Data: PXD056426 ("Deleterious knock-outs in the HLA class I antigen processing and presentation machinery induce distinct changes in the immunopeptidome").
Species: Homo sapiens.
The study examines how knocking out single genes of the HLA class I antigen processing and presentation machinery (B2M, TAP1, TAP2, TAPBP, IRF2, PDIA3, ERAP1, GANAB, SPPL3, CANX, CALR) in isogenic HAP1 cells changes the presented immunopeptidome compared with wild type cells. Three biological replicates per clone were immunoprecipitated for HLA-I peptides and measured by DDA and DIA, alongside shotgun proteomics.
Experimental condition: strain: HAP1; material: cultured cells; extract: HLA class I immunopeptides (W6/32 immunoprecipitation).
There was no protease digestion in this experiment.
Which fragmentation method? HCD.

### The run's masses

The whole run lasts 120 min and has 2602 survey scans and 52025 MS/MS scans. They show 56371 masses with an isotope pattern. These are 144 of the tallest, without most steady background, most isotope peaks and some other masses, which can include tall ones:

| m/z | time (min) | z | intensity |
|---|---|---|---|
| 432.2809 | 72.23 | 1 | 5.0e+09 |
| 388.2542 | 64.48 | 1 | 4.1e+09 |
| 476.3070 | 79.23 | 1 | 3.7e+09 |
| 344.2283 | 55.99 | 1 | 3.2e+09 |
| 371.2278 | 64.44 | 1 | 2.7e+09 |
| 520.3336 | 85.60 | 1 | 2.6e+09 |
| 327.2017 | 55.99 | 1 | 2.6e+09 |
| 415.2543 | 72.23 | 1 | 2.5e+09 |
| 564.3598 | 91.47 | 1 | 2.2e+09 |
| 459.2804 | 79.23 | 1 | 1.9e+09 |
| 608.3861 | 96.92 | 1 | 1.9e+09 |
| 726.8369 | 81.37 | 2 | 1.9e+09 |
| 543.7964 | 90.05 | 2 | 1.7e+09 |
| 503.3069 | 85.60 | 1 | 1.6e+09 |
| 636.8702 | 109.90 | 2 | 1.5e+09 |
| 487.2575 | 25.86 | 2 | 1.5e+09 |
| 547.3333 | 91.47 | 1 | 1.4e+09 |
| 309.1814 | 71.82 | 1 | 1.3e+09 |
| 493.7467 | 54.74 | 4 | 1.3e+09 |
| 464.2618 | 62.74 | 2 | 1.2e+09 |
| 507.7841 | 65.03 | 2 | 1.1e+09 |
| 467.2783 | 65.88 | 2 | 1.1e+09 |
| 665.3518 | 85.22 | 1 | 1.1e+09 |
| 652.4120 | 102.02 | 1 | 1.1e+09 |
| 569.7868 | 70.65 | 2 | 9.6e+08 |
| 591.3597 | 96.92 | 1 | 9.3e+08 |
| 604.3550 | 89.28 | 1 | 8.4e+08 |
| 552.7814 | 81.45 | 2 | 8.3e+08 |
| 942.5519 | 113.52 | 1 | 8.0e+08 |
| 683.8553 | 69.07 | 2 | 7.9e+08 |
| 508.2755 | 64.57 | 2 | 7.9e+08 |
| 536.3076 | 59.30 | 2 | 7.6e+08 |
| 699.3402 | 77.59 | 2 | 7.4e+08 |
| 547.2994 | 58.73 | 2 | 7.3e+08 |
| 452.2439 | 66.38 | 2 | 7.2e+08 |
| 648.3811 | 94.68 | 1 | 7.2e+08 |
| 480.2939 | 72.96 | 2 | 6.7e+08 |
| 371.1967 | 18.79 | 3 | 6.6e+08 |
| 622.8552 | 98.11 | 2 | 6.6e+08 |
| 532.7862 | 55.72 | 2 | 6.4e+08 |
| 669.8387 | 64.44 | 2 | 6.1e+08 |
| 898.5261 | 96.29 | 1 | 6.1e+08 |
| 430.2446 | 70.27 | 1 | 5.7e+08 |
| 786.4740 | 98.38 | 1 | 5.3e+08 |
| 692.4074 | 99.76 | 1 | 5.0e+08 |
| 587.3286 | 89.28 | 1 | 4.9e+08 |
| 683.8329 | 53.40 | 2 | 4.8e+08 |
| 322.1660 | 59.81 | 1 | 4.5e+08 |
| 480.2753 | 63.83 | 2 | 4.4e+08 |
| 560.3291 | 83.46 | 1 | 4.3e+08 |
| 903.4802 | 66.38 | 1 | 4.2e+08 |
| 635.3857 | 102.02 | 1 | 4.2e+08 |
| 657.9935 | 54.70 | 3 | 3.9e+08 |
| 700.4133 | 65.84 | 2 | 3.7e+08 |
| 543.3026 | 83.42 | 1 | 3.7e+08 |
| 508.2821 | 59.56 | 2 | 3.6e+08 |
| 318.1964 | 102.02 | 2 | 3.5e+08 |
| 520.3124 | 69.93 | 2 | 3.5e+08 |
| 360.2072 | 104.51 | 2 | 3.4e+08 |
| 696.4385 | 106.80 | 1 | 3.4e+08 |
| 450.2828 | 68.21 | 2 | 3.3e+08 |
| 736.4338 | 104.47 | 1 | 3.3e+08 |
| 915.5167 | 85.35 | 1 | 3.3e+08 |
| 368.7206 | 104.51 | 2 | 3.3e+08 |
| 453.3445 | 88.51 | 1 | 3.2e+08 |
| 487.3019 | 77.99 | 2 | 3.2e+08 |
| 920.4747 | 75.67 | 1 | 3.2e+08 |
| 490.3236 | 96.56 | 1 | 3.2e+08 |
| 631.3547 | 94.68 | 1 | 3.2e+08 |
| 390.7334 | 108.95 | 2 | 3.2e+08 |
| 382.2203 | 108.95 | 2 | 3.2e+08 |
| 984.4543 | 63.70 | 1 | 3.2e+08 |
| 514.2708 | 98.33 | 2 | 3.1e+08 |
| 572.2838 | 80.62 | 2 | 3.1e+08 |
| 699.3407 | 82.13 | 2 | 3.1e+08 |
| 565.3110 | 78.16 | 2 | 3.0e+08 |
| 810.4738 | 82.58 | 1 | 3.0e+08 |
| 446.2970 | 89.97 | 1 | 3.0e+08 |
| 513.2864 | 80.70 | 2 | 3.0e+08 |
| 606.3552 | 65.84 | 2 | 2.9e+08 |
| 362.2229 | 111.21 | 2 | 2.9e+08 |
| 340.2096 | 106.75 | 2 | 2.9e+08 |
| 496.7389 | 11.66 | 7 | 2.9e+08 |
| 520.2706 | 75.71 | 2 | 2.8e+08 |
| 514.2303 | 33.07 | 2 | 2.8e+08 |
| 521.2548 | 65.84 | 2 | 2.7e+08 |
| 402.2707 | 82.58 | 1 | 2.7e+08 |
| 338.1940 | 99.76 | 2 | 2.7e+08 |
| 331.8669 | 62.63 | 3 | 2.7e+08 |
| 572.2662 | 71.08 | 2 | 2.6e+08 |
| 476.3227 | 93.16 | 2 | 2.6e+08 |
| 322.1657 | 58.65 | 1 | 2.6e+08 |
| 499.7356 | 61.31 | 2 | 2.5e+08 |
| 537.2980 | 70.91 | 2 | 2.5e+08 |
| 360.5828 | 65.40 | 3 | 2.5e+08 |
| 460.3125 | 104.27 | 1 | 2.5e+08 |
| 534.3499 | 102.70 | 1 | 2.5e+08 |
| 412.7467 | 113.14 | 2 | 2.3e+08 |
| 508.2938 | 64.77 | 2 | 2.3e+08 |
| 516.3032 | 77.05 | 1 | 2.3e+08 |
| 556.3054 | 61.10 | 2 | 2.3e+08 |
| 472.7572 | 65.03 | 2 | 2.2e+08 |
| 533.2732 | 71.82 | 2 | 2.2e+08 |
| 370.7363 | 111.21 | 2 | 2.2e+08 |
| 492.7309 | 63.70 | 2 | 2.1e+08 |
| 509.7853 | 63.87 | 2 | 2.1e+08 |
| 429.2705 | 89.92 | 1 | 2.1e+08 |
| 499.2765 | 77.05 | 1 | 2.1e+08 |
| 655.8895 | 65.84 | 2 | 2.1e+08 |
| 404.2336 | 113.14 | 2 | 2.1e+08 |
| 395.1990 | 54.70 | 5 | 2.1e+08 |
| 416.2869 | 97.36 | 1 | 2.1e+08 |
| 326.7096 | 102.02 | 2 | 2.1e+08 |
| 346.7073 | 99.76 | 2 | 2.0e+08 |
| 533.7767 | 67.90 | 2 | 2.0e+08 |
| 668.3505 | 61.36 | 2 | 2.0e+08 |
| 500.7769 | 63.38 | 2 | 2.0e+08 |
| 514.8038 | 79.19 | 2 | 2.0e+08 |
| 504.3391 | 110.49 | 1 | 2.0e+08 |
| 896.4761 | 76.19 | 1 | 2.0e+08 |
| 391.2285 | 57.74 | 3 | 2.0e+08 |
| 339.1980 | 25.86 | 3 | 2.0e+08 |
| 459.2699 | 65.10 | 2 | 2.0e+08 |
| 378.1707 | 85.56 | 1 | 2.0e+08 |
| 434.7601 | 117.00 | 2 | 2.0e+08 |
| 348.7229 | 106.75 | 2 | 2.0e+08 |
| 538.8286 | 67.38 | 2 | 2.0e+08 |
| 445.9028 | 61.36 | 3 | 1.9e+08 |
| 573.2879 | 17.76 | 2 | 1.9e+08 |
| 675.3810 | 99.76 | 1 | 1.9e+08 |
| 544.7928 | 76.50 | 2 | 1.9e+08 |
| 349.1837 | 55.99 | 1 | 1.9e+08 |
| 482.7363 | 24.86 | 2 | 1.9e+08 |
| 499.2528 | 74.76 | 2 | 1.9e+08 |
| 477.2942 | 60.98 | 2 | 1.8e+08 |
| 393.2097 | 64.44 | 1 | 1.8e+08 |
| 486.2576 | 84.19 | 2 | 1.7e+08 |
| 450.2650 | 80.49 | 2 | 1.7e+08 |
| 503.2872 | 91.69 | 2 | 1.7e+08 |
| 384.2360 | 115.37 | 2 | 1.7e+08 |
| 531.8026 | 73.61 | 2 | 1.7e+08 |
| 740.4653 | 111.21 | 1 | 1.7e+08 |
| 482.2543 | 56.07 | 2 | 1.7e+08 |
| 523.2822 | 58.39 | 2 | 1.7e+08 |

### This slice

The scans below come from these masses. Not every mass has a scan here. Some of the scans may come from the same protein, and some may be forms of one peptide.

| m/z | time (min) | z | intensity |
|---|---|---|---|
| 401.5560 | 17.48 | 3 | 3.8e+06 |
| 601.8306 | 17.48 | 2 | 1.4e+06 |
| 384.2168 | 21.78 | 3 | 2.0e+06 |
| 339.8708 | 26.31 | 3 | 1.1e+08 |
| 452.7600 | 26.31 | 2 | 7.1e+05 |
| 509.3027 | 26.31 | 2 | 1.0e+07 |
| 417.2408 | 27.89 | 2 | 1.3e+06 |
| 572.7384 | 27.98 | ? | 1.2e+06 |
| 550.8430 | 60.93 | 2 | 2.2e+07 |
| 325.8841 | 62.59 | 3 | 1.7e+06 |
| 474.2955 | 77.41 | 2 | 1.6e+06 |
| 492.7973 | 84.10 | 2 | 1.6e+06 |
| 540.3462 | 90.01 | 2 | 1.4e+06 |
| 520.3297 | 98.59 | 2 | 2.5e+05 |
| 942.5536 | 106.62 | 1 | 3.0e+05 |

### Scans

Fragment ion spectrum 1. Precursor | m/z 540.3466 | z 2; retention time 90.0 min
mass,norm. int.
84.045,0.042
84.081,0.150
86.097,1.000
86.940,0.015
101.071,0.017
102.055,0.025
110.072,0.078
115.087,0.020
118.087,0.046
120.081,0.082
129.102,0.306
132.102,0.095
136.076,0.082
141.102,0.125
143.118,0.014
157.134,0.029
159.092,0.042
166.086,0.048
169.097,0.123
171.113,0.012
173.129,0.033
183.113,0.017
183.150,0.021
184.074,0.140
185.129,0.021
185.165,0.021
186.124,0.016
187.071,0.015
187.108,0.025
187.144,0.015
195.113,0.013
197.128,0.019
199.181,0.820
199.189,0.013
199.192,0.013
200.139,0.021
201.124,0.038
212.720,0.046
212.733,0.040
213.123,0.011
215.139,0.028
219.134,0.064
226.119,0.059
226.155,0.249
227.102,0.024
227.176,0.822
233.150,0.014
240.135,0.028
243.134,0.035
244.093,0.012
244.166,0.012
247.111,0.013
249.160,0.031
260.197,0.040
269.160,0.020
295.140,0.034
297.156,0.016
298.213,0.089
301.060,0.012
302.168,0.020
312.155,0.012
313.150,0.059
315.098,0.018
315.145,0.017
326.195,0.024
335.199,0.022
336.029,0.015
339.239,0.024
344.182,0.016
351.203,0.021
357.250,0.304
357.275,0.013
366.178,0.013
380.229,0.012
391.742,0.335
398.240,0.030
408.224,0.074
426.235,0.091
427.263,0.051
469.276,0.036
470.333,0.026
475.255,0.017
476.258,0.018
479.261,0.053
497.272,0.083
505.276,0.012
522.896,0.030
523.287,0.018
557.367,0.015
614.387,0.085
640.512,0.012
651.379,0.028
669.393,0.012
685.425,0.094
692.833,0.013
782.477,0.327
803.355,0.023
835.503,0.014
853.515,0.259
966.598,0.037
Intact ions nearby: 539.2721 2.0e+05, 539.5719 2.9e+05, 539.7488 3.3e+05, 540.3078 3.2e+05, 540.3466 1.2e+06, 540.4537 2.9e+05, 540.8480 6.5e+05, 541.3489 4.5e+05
Labelled peaks: y1 +I at 132.10 | y2 +K at 260.20 | y3 +P at 357.25 | y4 +L at 470.33 | y5 +S at 557.37 | y6 +G at 614.39 | y7 +A at 685.43 | y8 +P at 782.48 | y8(2+) at 391.74 | y9 +A at 853.52 | y9(2+) at 427.26 | y10 +L at 966.60 | b2 +IL at 227.18 | b3 +A at 298.21 | y3-H2O at 339.24 | y9-H2O at 835.50 | a2 at 199.18 | AP-CO internal at 141.10 | LA-CO internal at 157.13 | AP internal at 169.10 | SL-CO internal at 173.13 | SL-H2O internal at 183.11 | LA internal at 185.13 | SL internal at 201.12 | PAG internal at 226.12 | PK internal at 226.16 | APA internal at 240.14 | APAG internal at 297.16 | PAGS internal at 313.15 | PAGSL internal at 426.24 | PAGSLP internal at 523.29 | Imm-K-NH3 at 84.08 | Imm-L/I at 86.10
Candidate: ILAPAGSLPKI (prob. 0.99)
Protein: UbiA prenyltransferase domain-containing protein 1 (UBIAD1, Q9Y5Z9)

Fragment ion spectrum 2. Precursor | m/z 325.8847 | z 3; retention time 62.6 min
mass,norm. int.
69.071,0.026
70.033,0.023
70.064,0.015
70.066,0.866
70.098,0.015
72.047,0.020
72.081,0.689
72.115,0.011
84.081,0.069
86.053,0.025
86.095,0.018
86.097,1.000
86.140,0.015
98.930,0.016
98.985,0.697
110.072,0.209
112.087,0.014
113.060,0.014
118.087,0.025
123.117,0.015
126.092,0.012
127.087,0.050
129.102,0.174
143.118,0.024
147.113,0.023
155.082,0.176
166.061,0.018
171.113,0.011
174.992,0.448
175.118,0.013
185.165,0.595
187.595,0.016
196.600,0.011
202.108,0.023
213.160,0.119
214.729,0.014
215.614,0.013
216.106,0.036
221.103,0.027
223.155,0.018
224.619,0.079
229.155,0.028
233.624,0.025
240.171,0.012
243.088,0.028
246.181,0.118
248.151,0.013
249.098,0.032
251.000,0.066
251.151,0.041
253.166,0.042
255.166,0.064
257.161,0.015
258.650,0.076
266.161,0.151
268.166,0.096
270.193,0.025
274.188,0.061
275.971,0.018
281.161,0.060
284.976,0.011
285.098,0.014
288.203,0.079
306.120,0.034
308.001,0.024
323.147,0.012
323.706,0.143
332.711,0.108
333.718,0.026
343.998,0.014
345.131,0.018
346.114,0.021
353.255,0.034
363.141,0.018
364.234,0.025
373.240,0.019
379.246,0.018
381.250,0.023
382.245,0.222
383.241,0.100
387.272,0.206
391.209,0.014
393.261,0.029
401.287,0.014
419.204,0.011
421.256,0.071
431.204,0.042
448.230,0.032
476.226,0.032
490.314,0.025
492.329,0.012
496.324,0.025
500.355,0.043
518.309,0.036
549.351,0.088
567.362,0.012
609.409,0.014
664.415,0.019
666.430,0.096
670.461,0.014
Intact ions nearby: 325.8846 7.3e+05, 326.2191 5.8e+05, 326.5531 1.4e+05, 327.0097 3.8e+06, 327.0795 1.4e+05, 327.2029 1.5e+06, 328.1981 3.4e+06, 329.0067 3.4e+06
Labelled peaks: y1 +V at 118.09 | y2 +K at 246.18 | y3 +H at 383.24 | y4 +I at 496.32 | y5 +L at 609.41 | y6 +G at 666.43 | y6(2+) at 333.72 | y7(2+) +P at 382.25 | y7(3+) at 255.17 | b2 +VL at 213.16 | y2-NH3 at 229.16 | a2 at 185.17 | PG-CO internal at 127.09 | GL-CO internal at 143.12 | PG internal at 155.08 | GL internal at 171.11 | IH-CO internal at 223.16 | IH internal at 251.15 | HK internal at 266.16 | LPG internal at 268.17 | LIH internal at 364.23 | IHK internal at 379.25 | LPGL internal at 381.25 | GLIH internal at 421.26 | LIHK internal at 492.33 | PGLIH internal at 518.31 | Imm-P at 70.07 | Imm-V at 72.08 | Imm-K-NH3 at 84.08 | Imm-L/I at 86.10 | Imm-H at 110.07
Candidate: VLPGLIHKV (prob. 0.99)
Protein: GDP-L-fucose synthase (GFUS, Q13630)

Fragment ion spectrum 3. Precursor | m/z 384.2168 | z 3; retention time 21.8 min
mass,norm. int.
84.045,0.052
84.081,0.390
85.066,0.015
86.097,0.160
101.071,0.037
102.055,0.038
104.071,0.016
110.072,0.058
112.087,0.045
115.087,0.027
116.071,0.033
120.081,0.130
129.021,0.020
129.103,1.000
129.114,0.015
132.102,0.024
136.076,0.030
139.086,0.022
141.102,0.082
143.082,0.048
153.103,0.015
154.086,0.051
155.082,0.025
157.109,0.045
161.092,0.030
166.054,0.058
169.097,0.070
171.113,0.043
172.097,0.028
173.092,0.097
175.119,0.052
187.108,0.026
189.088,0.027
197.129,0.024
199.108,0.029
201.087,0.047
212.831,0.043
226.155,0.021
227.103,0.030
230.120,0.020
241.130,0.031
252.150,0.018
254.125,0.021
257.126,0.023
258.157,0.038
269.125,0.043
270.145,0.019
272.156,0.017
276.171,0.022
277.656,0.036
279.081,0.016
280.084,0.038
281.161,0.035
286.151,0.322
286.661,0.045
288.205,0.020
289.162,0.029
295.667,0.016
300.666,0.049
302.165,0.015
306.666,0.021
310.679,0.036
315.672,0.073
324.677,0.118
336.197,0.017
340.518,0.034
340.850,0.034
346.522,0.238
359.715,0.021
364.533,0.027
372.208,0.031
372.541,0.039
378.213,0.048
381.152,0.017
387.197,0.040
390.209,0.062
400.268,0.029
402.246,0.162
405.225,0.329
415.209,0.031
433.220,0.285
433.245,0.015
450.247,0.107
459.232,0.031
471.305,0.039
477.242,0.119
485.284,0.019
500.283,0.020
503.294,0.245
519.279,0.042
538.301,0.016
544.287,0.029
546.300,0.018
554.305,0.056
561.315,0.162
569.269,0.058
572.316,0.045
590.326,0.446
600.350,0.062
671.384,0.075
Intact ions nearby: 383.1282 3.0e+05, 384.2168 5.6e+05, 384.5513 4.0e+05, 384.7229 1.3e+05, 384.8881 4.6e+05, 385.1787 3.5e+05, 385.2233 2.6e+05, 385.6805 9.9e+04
Labelled peaks: y1 +L at 132.10 | y2 +R at 288.21 | y3 +N at 402.25 | y4 +T at 503.29 | y4(2+) at 252.15 | y5 +S at 590.33 | y5(2+) at 295.67 | y6(2+) +K at 359.72 | y7(2+) +F at 433.25 | b2 +RE at 286.15 | b3 +F at 433.22 | b4 +K at 561.32 | b4(2+) at 281.16 | b5(2+) +S at 324.68 | y4-H2O at 485.28 | y5-H2O at 572.32 | y5-H2O(2+) at 286.66 | b2-NH3 at 269.13 | b3-H2O at 415.21 | b4-NH3 at 544.29 | b4-H2O(2+) at 272.16 | b5-H2O(2+) at 315.67 | a1 at 129.11 | a2 at 258.16 | a3 at 405.23 | precursor-H2O(3+) at 378.21 | ST-CO internal at 161.09 | ST internal at 189.09 | FK internal at 276.17 | STNR internal at 459.23 | Imm-E-H2O at 84.05 | Imm-K-NH3 at 84.08 | Imm-L/I at 86.10 | Imm-E at 102.06 | Imm-R-NH3 at 112.09 | Imm-F at 120.08
Candidate: REFKSTNRL (prob. 0.99)
Protein: SWI/SNF-related matrix-associated actin-dependent regulator of chromatin subfamily A member 1 (SMARCA1, P28370)

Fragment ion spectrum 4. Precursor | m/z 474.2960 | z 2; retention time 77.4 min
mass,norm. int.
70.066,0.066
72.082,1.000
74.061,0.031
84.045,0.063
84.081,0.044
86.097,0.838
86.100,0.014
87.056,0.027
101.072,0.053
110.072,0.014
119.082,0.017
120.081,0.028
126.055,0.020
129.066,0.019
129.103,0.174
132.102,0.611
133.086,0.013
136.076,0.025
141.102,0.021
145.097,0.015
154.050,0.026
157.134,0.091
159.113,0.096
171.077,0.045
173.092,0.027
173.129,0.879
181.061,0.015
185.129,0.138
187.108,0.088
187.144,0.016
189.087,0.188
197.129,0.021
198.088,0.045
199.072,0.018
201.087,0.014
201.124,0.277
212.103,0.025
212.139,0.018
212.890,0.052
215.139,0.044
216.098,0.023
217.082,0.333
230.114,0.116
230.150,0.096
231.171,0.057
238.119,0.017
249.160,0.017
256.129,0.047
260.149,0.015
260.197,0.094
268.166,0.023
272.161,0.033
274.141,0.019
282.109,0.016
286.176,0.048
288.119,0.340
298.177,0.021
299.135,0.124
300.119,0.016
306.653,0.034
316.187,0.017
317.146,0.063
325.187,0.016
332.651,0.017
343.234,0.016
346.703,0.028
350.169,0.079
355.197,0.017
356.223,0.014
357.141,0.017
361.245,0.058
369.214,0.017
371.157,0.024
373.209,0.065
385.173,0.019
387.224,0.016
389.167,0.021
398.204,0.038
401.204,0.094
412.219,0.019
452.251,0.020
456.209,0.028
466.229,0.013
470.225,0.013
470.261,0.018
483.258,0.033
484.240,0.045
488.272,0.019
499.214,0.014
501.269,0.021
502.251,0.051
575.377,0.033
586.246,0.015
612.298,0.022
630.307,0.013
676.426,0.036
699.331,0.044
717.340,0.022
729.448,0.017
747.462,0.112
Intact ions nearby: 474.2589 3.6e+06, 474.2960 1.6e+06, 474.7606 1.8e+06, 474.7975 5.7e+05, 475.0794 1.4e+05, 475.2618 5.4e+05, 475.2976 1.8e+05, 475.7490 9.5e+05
Labelled peaks: y1 +I at 132.10 | y2 +K at 260.20 | y3 +T at 361.25 | y5 +TL at 575.38 | y6 +T at 676.43 | y7 +A at 747.46 | b2 +SL at 201.12 | b3 +A at 272.16 | b4 +T at 373.21 | y3-H2O at 343.23 | y7-H2O at 729.45 | b4-H2O at 355.20 | a2 at 173.13 | ATT-H2O internal at 256.13 | LAT-H2O internal at 268.17 | ATT internal at 274.14 | LAT internal at 286.18 | TTL-H2O internal at 298.18 | TTL internal at 316.19 | LATT internal at 387.22 | Imm-T at 74.06 | Imm-K-NH3 at 84.08 | Imm-L/I at 86.10
Candidate: SLATTLTKI (prob. 0.99)
Protein: Coatomer subunit beta (COPB1, P53618)

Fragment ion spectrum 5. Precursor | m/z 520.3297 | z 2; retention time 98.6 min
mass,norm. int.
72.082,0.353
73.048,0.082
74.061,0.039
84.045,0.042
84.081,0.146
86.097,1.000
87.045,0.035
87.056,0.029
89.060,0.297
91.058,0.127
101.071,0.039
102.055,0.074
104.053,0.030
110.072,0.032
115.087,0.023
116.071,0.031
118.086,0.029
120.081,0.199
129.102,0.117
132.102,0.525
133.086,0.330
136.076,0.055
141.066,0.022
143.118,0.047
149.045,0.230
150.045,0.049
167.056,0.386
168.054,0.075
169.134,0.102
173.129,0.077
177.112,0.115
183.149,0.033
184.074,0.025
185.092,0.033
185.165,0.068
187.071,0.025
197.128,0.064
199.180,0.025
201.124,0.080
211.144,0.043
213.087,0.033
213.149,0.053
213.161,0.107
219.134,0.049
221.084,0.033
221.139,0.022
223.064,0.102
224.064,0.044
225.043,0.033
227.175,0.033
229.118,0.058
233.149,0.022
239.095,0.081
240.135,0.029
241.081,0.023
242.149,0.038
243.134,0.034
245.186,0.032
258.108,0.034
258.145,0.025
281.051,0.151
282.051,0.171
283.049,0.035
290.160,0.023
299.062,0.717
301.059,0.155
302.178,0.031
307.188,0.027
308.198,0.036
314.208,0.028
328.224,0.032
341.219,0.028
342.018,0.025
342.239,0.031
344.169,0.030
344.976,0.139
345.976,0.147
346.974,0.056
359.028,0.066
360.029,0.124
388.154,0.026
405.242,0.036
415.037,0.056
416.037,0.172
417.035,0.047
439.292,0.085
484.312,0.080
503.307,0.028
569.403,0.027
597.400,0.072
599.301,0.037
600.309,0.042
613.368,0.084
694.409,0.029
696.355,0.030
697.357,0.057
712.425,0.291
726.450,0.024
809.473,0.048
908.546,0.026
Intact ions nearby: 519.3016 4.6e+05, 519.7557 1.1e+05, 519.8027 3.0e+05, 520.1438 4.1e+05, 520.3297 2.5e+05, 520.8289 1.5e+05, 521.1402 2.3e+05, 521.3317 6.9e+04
Labelled peaks: y1 +L at 132.10 | y3 +PV at 328.22 | b2 +KE at 258.15 | b4 +LI at 484.31 | b5 +L at 597.40 | b6 +D at 712.43 | b7 +P at 809.47 | b7(2+) at 405.24 | b8 +V at 908.55 | y2-H2O at 213.16 | b2-H2O at 240.14 | b6-H2O at 694.41 | a5 at 569.40 | Imm-V at 72.08 | Imm-E-H2O at 84.05 | Imm-K-NH3 at 84.08 | Imm-L/I at 86.10 | Imm-E at 102.06
Candidate: KELILDPVL (prob. 0.90)
Protein: Mediator of RNA polymerase II transcription subunit 12-like protein (MED12L, Q86YW9)

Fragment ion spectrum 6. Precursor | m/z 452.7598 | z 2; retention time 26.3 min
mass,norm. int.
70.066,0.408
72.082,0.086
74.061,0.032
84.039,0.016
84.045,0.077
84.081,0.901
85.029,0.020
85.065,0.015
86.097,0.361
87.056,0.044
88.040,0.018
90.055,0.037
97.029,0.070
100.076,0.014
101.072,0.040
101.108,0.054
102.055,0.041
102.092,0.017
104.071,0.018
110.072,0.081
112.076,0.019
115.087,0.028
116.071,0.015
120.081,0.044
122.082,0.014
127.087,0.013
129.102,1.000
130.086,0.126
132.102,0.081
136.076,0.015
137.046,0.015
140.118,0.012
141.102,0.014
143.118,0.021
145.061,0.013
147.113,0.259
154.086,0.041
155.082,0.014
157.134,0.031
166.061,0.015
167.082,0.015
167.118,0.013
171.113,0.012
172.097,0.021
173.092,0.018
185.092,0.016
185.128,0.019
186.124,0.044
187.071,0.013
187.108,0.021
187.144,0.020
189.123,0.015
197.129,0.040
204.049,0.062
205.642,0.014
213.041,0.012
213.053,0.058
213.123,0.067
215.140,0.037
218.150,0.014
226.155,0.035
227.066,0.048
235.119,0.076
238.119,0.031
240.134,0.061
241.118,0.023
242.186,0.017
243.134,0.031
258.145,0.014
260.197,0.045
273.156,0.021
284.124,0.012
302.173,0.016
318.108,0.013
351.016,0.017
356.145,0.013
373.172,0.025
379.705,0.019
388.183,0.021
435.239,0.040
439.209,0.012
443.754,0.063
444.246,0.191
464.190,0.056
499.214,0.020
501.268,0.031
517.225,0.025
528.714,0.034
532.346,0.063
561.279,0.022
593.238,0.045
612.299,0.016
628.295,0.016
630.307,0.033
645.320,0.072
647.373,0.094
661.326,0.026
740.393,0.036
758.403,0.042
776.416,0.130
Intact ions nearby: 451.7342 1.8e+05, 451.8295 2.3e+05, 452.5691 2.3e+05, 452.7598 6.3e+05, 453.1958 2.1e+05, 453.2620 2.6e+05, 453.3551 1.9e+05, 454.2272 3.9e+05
Labelled peaks: y1 +K at 147.11 | y2 +I at 260.20 | y5 +SGK at 532.35 | y6 +D at 647.37 | y7 +E at 776.42 | b2 +KE at 258.15 | b3 +D at 373.17 | b5 +SG at 517.23 | b6 +K at 645.32 | b7 +I at 758.40 | b7(2+) at 379.71 | y1-H2O at 129.10 | y1-NH3 at 130.09 | y2-H2O at 242.19 | b2-H2O at 240.13 | b2-NH3 at 241.12 | b3-NH3 at 356.15 | b5-H2O at 499.21 | b6-NH3 at 628.30 | b7-H2O at 740.39 | a1 at 101.11 | precursor-H2O(2+) at 443.75 | precursor-NH3(2+) at 444.25 | SGK internal at 273.16 | DSGK internal at 388.18 | Imm-E-H2O at 84.05 | Imm-K-NH3 at 84.08 | Imm-L/I at 86.10 | Imm-D at 88.04 | Imm-E at 102.06
Candidate: KEDSGKIK (prob. 0.99)
Protein: Zinc finger protein AEBP2 (AEBP2, Q6ZN18)

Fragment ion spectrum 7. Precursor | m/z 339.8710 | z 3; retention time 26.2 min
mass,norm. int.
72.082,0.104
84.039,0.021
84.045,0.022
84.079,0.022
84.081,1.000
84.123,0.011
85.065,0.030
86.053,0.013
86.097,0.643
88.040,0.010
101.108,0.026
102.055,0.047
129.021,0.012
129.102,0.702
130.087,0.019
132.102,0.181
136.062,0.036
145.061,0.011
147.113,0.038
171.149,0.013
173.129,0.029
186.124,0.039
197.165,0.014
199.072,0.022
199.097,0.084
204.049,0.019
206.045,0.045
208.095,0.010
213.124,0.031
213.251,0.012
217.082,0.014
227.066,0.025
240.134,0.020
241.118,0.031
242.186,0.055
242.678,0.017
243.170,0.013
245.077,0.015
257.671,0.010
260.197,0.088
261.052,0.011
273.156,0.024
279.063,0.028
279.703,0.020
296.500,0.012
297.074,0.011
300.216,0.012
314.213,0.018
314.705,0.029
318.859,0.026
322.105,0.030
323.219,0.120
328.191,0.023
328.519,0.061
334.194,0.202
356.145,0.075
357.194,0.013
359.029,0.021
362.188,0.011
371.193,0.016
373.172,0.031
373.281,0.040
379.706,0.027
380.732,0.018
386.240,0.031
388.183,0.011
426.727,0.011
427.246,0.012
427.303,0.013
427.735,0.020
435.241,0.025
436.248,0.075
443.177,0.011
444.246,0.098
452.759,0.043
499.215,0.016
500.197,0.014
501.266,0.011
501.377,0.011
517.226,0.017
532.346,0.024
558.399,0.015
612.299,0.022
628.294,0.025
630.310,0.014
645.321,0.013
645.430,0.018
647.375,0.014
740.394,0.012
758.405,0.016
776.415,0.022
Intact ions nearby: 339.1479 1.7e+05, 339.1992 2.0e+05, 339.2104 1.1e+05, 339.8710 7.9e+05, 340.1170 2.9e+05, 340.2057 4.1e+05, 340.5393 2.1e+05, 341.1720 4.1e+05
Relative to scan 6, the neutral mass is about 113.09 Da heavier. Recurring here: that scan's b3, b5, b6, b7 and b7(2+). Moved by the same mass: that scan's y1 to 260.20 (y2 here), y2 to 373.28 (y3 here), y5 to 645.43 (y6 here).
Labelled peaks: y1 +L at 132.10 | y2 +K at 260.20 | y3 +I at 373.28 | y4 +K at 501.38 | y5 +G at 558.40 | y5(2+) at 279.70 | y6 +S at 645.43 | y6(2+) at 323.22 | y7(2+) +D at 380.73 | b3 +KED at 373.17 | b5 +SG at 517.23 | b6 +K at 645.32 | b7 +I at 758.41 | b7(2+) at 379.71 | y2-H2O at 242.19 | y2-NH3 at 243.17 | y4-NH3(2+) at 242.68 | y6-H2O(2+) at 314.21 | y6-NH3(2+) at 314.71 | y8-H2O(2+) at 436.25 | b2-H2O at 240.13 | b2-NH3 at 241.12 | b3-NH3 at 356.15 | b4-NH3 at 443.18 | b5-H2O at 499.22 | b5-NH3 at 500.20 | b6-NH3 at 628.29 | b7-H2O at 740.39 | b7-NH3(2+) at 371.19 | b8-NH3(2+) at 435.24 | a1 at 101.11 | precursor-NH3(3+) at 334.19 | SGK internal at 273.16 | SGKI internal at 386.24 | DSGK internal at 388.18 | GKIK internal at 427.30 | Imm-E-H2O at 84.05 | Imm-K-NH3 at 84.08 | Imm-L/I at 86.10 | Imm-D at 88.04 | Imm-E at 102.06
Candidate: KEDSGKIKL (prob. 0.99)
Protein: Zinc finger protein AEBP2 (AEBP2, Q6ZN18)

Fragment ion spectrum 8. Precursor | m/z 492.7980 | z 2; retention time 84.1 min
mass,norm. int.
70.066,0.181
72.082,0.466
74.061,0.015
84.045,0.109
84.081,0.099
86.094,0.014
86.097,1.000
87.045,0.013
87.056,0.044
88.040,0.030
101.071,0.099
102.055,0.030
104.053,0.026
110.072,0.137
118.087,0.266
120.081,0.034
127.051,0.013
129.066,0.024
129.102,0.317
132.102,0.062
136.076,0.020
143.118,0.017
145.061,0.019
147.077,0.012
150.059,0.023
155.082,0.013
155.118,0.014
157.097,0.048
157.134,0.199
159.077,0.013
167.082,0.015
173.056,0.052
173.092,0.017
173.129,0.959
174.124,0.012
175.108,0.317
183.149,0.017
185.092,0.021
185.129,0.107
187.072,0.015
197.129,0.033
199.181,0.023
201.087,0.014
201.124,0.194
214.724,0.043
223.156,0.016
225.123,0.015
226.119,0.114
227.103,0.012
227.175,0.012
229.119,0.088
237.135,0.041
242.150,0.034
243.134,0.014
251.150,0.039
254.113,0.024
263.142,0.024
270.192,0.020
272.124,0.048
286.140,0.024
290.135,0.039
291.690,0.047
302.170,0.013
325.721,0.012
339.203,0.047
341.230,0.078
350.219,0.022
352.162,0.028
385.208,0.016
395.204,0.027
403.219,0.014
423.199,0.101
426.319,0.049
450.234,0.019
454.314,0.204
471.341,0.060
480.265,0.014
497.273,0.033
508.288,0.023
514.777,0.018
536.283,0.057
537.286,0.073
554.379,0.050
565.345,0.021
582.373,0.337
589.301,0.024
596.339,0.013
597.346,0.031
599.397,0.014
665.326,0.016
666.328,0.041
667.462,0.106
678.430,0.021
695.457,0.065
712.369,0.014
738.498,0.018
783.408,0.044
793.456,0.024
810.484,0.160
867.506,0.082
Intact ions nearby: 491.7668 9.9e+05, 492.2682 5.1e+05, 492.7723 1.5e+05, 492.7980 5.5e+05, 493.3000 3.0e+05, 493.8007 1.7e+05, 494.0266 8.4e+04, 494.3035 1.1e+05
Labelled peaks: y1 +V at 118.09 | y2 +G at 175.11 | y3 +D at 290.14 | y4 +L at 403.22 | b2 +RL at 270.19 | b3 +A at 341.23 | b4 +L at 454.31 | b5 +Q at 582.37 | b5(2+) at 291.69 | b6 +L at 695.46 | b7 +D at 810.48 | b8 +G at 867.51 | y2-H2O at 157.10 | y3-H2O at 272.12 | y4-H2O at 385.21 | b5-NH3 at 565.35 | b6-NH3 at 678.43 | b7-NH3 at 793.46 | a4 at 426.32 | a5 at 554.38 | a6 at 667.46 | DG-CO internal at 145.06 | LA-CO internal at 157.13 | DG internal at 173.06 | LA internal at 185.13 | LD-CO internal at 201.12 | LD internal at 229.12 | LQ internal at 242.15 | LDG internal at 286.14 | Imm-V at 72.08 | Imm-Q-NH3 at 84.05 | Imm-L/I at 86.10 | Imm-D at 88.04 | Imm-Q at 101.07
Candidate: RLALQLDGV (prob. 0.99)
Protein: Mediator of RNA polymerase II transcription subunit 12 (MED12, Q93074)

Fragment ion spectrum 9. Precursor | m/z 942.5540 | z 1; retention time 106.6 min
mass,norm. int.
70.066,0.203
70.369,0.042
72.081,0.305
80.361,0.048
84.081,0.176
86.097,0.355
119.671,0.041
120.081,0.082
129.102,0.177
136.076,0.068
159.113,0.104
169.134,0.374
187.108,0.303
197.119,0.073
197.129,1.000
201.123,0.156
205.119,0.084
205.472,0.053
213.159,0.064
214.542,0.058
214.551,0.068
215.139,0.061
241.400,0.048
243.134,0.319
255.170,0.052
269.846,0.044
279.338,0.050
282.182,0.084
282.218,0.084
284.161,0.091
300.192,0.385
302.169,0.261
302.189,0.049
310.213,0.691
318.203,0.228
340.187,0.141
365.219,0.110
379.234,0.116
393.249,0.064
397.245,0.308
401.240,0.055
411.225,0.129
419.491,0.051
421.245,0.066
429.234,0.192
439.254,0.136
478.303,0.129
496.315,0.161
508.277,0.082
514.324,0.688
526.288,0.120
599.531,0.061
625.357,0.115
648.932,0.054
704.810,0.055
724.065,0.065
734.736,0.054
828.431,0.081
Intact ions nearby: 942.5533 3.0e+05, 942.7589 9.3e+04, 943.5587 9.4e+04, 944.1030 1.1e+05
Labelled peaks: y2 +SV at 205.12 | y3 +I at 318.20 | y5 +PV at 514.32 | b2 +SV at 187.11 | b3 +L at 300.19 | b4 +E at 429.23 | b5 +P at 526.29 | b6 +V at 625.36 | y5-H2O at 496.32 | b4-H2O at 411.23 | b5-H2O at 508.28 | a2 at 159.11 | a4 at 401.24 | PVI internal at 310.21 | LEP internal at 340.19 | PVIS internal at 397.25 | VLEP internal at 439.25 | Imm-P at 70.07 | Imm-V at 72.08 | Imm-L/I at 86.10
Candidate: SVLEPVISV (prob. 0.99)
Protein: Ras GTPase-activating protein nGAP (RASAL2, Q9UJF2)

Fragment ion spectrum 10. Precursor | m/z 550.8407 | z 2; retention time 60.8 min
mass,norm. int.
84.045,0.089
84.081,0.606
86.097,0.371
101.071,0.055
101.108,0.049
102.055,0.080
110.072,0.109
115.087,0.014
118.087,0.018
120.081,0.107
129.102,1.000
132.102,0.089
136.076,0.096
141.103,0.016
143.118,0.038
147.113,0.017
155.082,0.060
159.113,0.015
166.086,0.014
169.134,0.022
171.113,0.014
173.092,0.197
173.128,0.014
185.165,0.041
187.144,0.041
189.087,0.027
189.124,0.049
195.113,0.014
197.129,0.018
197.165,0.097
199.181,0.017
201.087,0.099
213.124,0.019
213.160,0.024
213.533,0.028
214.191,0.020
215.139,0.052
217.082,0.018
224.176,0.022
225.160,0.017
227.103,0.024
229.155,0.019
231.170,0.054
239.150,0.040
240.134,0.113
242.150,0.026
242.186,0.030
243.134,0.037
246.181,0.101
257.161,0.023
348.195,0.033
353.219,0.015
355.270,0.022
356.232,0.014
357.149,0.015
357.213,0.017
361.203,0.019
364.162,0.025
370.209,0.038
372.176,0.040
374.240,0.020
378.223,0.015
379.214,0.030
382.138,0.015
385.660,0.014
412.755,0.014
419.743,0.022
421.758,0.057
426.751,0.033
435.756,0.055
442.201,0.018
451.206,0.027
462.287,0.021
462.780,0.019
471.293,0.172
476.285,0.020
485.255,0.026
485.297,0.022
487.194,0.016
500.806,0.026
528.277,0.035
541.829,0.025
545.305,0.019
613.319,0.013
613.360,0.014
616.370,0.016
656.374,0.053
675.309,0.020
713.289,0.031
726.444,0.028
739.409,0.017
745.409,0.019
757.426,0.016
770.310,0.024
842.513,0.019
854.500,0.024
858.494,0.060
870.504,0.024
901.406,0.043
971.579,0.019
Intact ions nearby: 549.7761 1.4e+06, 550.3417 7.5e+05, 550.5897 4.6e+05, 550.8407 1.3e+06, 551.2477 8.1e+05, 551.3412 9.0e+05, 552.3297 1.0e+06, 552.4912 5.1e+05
Labelled peaks: no ion series assigned
Candidate: unassigned
A peptide near this m/z would explain some peaks: KILEELQKV, charge 2, m/z 550.34; its peaks: y1 at 118.09 | b2 at 242.19 | y2 at 246.18 | b3 at 355.27 | y3 at 374.24 | b5 at 613.36 | y5 at 616.37 | b6 at 726.44 | y6 at 745.41 | b7 at 854.50 | y7 at 858.49 | y8 at 971.58

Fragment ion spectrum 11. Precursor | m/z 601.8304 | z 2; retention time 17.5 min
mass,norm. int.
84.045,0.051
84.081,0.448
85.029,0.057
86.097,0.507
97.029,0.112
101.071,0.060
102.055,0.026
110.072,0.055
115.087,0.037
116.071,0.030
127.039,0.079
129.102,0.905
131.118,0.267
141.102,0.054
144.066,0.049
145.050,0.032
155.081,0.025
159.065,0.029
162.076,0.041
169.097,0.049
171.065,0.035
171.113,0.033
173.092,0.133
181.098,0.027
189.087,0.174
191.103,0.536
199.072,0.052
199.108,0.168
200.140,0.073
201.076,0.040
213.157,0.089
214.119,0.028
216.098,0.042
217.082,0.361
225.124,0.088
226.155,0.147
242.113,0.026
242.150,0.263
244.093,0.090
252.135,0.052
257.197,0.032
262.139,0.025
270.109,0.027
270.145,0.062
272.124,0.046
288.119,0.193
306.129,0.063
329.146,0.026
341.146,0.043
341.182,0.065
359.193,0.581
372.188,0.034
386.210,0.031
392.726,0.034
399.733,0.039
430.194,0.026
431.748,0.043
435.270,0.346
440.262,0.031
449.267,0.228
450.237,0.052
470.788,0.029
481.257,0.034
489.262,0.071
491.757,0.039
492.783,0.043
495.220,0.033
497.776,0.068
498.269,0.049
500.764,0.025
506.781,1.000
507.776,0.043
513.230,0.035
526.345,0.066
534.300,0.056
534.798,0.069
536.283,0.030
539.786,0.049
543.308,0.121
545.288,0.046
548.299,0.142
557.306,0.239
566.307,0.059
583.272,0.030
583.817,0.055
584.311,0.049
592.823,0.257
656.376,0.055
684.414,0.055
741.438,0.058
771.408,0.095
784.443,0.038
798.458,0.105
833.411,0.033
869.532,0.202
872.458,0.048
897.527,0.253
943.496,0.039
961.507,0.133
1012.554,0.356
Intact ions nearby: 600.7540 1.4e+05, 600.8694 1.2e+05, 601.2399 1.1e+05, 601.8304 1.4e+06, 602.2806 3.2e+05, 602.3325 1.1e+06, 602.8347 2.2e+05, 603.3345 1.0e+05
Labelled peaks: y2 +TA at 191.10 | y3 +D at 306.13 | y9 at 833.41 | y10 +K at 961.51 | y10(2+) at 481.26 | y11(2+) +Q at 545.29 | b2 +LQ at 242.15 | b4 +KR at 526.35 | b6 +GT at 684.41 | b7 +G at 741.44 | b8 +G at 798.46 | b8(2+) at 399.73 | b9 +V at 897.53 | b9(2+) at 449.27 | b10 +D at 1012.55 | b10(2+) at 506.78 | b11(2+) +T at 557.31 | y2-H2O at 173.09 | y3-H2O at 288.12 | y10-H2O at 943.50 | y11-H2O(2+) at 536.28 | b2-NH3 at 225.12 | b9-H2O(2+) at 440.26 | b10-H2O(2+) at 497.78 | b10-NH3(2+) at 498.27 | b11-H2O(2+) at 548.30 | a9 at 869.53 | precursor-H2O(2+) at 592.82 | DT-CO internal at 189.09 | DT-H2O internal at 199.07 | GGV internal at 214.12 | GTG internal at 216.10 | DT internal at 217.08 | GVD internal at 272.12 | GGVD internal at 329.15 | Imm-Q-NH3 at 84.05 | Imm-K-NH3 at 84.08 | Imm-L/I at 86.10 | Imm-Q at 101.07
Candidate: LQKRGTGGVDTA (prob. 0.99)
Protein: Creatine kinase B-type (CKB, P12277) (or a close relative)

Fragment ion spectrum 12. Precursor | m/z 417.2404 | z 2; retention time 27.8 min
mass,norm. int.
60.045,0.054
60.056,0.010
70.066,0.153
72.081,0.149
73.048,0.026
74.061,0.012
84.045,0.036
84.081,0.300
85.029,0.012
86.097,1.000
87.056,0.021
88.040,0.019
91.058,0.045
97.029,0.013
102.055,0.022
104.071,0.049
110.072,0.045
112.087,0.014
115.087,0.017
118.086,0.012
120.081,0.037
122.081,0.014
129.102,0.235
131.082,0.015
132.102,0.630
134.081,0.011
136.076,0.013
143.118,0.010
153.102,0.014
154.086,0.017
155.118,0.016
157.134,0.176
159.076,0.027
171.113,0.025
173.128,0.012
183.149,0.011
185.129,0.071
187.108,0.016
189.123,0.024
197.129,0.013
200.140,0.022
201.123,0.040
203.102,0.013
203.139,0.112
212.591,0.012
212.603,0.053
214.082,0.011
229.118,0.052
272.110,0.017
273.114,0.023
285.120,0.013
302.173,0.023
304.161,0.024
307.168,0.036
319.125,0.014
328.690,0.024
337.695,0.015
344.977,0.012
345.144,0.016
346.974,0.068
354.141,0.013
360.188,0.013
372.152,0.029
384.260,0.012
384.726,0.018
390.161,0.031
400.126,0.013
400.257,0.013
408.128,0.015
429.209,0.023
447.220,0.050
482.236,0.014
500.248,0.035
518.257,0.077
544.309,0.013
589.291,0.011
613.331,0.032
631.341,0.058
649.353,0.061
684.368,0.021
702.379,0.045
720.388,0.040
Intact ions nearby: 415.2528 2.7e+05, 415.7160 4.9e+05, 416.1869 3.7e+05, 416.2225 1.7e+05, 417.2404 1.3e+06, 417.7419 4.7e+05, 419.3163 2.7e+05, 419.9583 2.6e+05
Labelled peaks: y1 +L at 132.10 | y2 +A at 203.14 | y7 at 649.35 | y8 +A at 720.39 | b2 +LA at 185.13 | b4 +KS at 400.26 | b6 +SG at 544.31 | b7 +S at 631.34 | b8 +A at 702.38 | b7-H2O at 613.33 | b7-H2O(2+) at 307.17 | b8-H2O at 684.37 | a2 at 157.13 | SA-CO internal at 131.08 | SA internal at 159.08 | AK internal at 200.14 | SSGS internal at 319.13 | KSSG internal at 360.19 | Imm-S at 60.05 | Imm-K-NH3 at 84.08 | Imm-L/I at 86.10
Candidate: LAKSSGSAL (prob. 0.90)
Protein: GDP-L-fucose synthase (GFUS, Q13630)

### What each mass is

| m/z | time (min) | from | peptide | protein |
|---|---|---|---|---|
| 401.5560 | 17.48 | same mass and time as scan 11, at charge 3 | LQKRGTGGVDTA | CKB (or a close relative) |
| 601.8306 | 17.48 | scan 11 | LQKRGTGGVDTA | CKB (or a close relative) |
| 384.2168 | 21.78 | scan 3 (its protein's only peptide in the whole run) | REFKSTNRL | SMARCA1 (rests on one peptide) |
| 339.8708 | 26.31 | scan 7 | KEDSGKIKL | AEBP2 |
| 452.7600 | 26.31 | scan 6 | KEDSGKIK | AEBP2 |
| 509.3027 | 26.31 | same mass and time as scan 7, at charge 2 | KEDSGKIKL | AEBP2 |
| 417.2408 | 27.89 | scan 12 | LAKSSGSAL | GFUS |
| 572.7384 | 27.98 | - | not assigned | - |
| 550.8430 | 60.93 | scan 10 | not assigned | - |
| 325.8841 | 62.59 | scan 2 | VLPGLIHKV | GFUS |
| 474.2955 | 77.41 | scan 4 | SLATTLTKI | COPB1 |
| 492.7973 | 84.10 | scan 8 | RLALQLDGV | MED12 |
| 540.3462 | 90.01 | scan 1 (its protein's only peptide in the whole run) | ILAPAGSLPKI | UBIAD1 (rests on one peptide) |
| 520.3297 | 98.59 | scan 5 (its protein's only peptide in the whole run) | KELILDPVL | MED12L (rests on one peptide) |
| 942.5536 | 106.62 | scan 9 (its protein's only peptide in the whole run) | SVLEPVISV | RASAL2 (rests on one peptide) |

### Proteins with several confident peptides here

- Scans 2 and 12: 2 peptides of GDP-L-fucose synthase (GFUS, Q13630). These scans cover residues 187-195 and 197-205 of its 321 residues.
- Scans 6 and 7: 2 peptides of Zinc finger protein AEBP2 (AEBP2, Q6ZN18). These scans cover residues 439-447 of its 517 residues.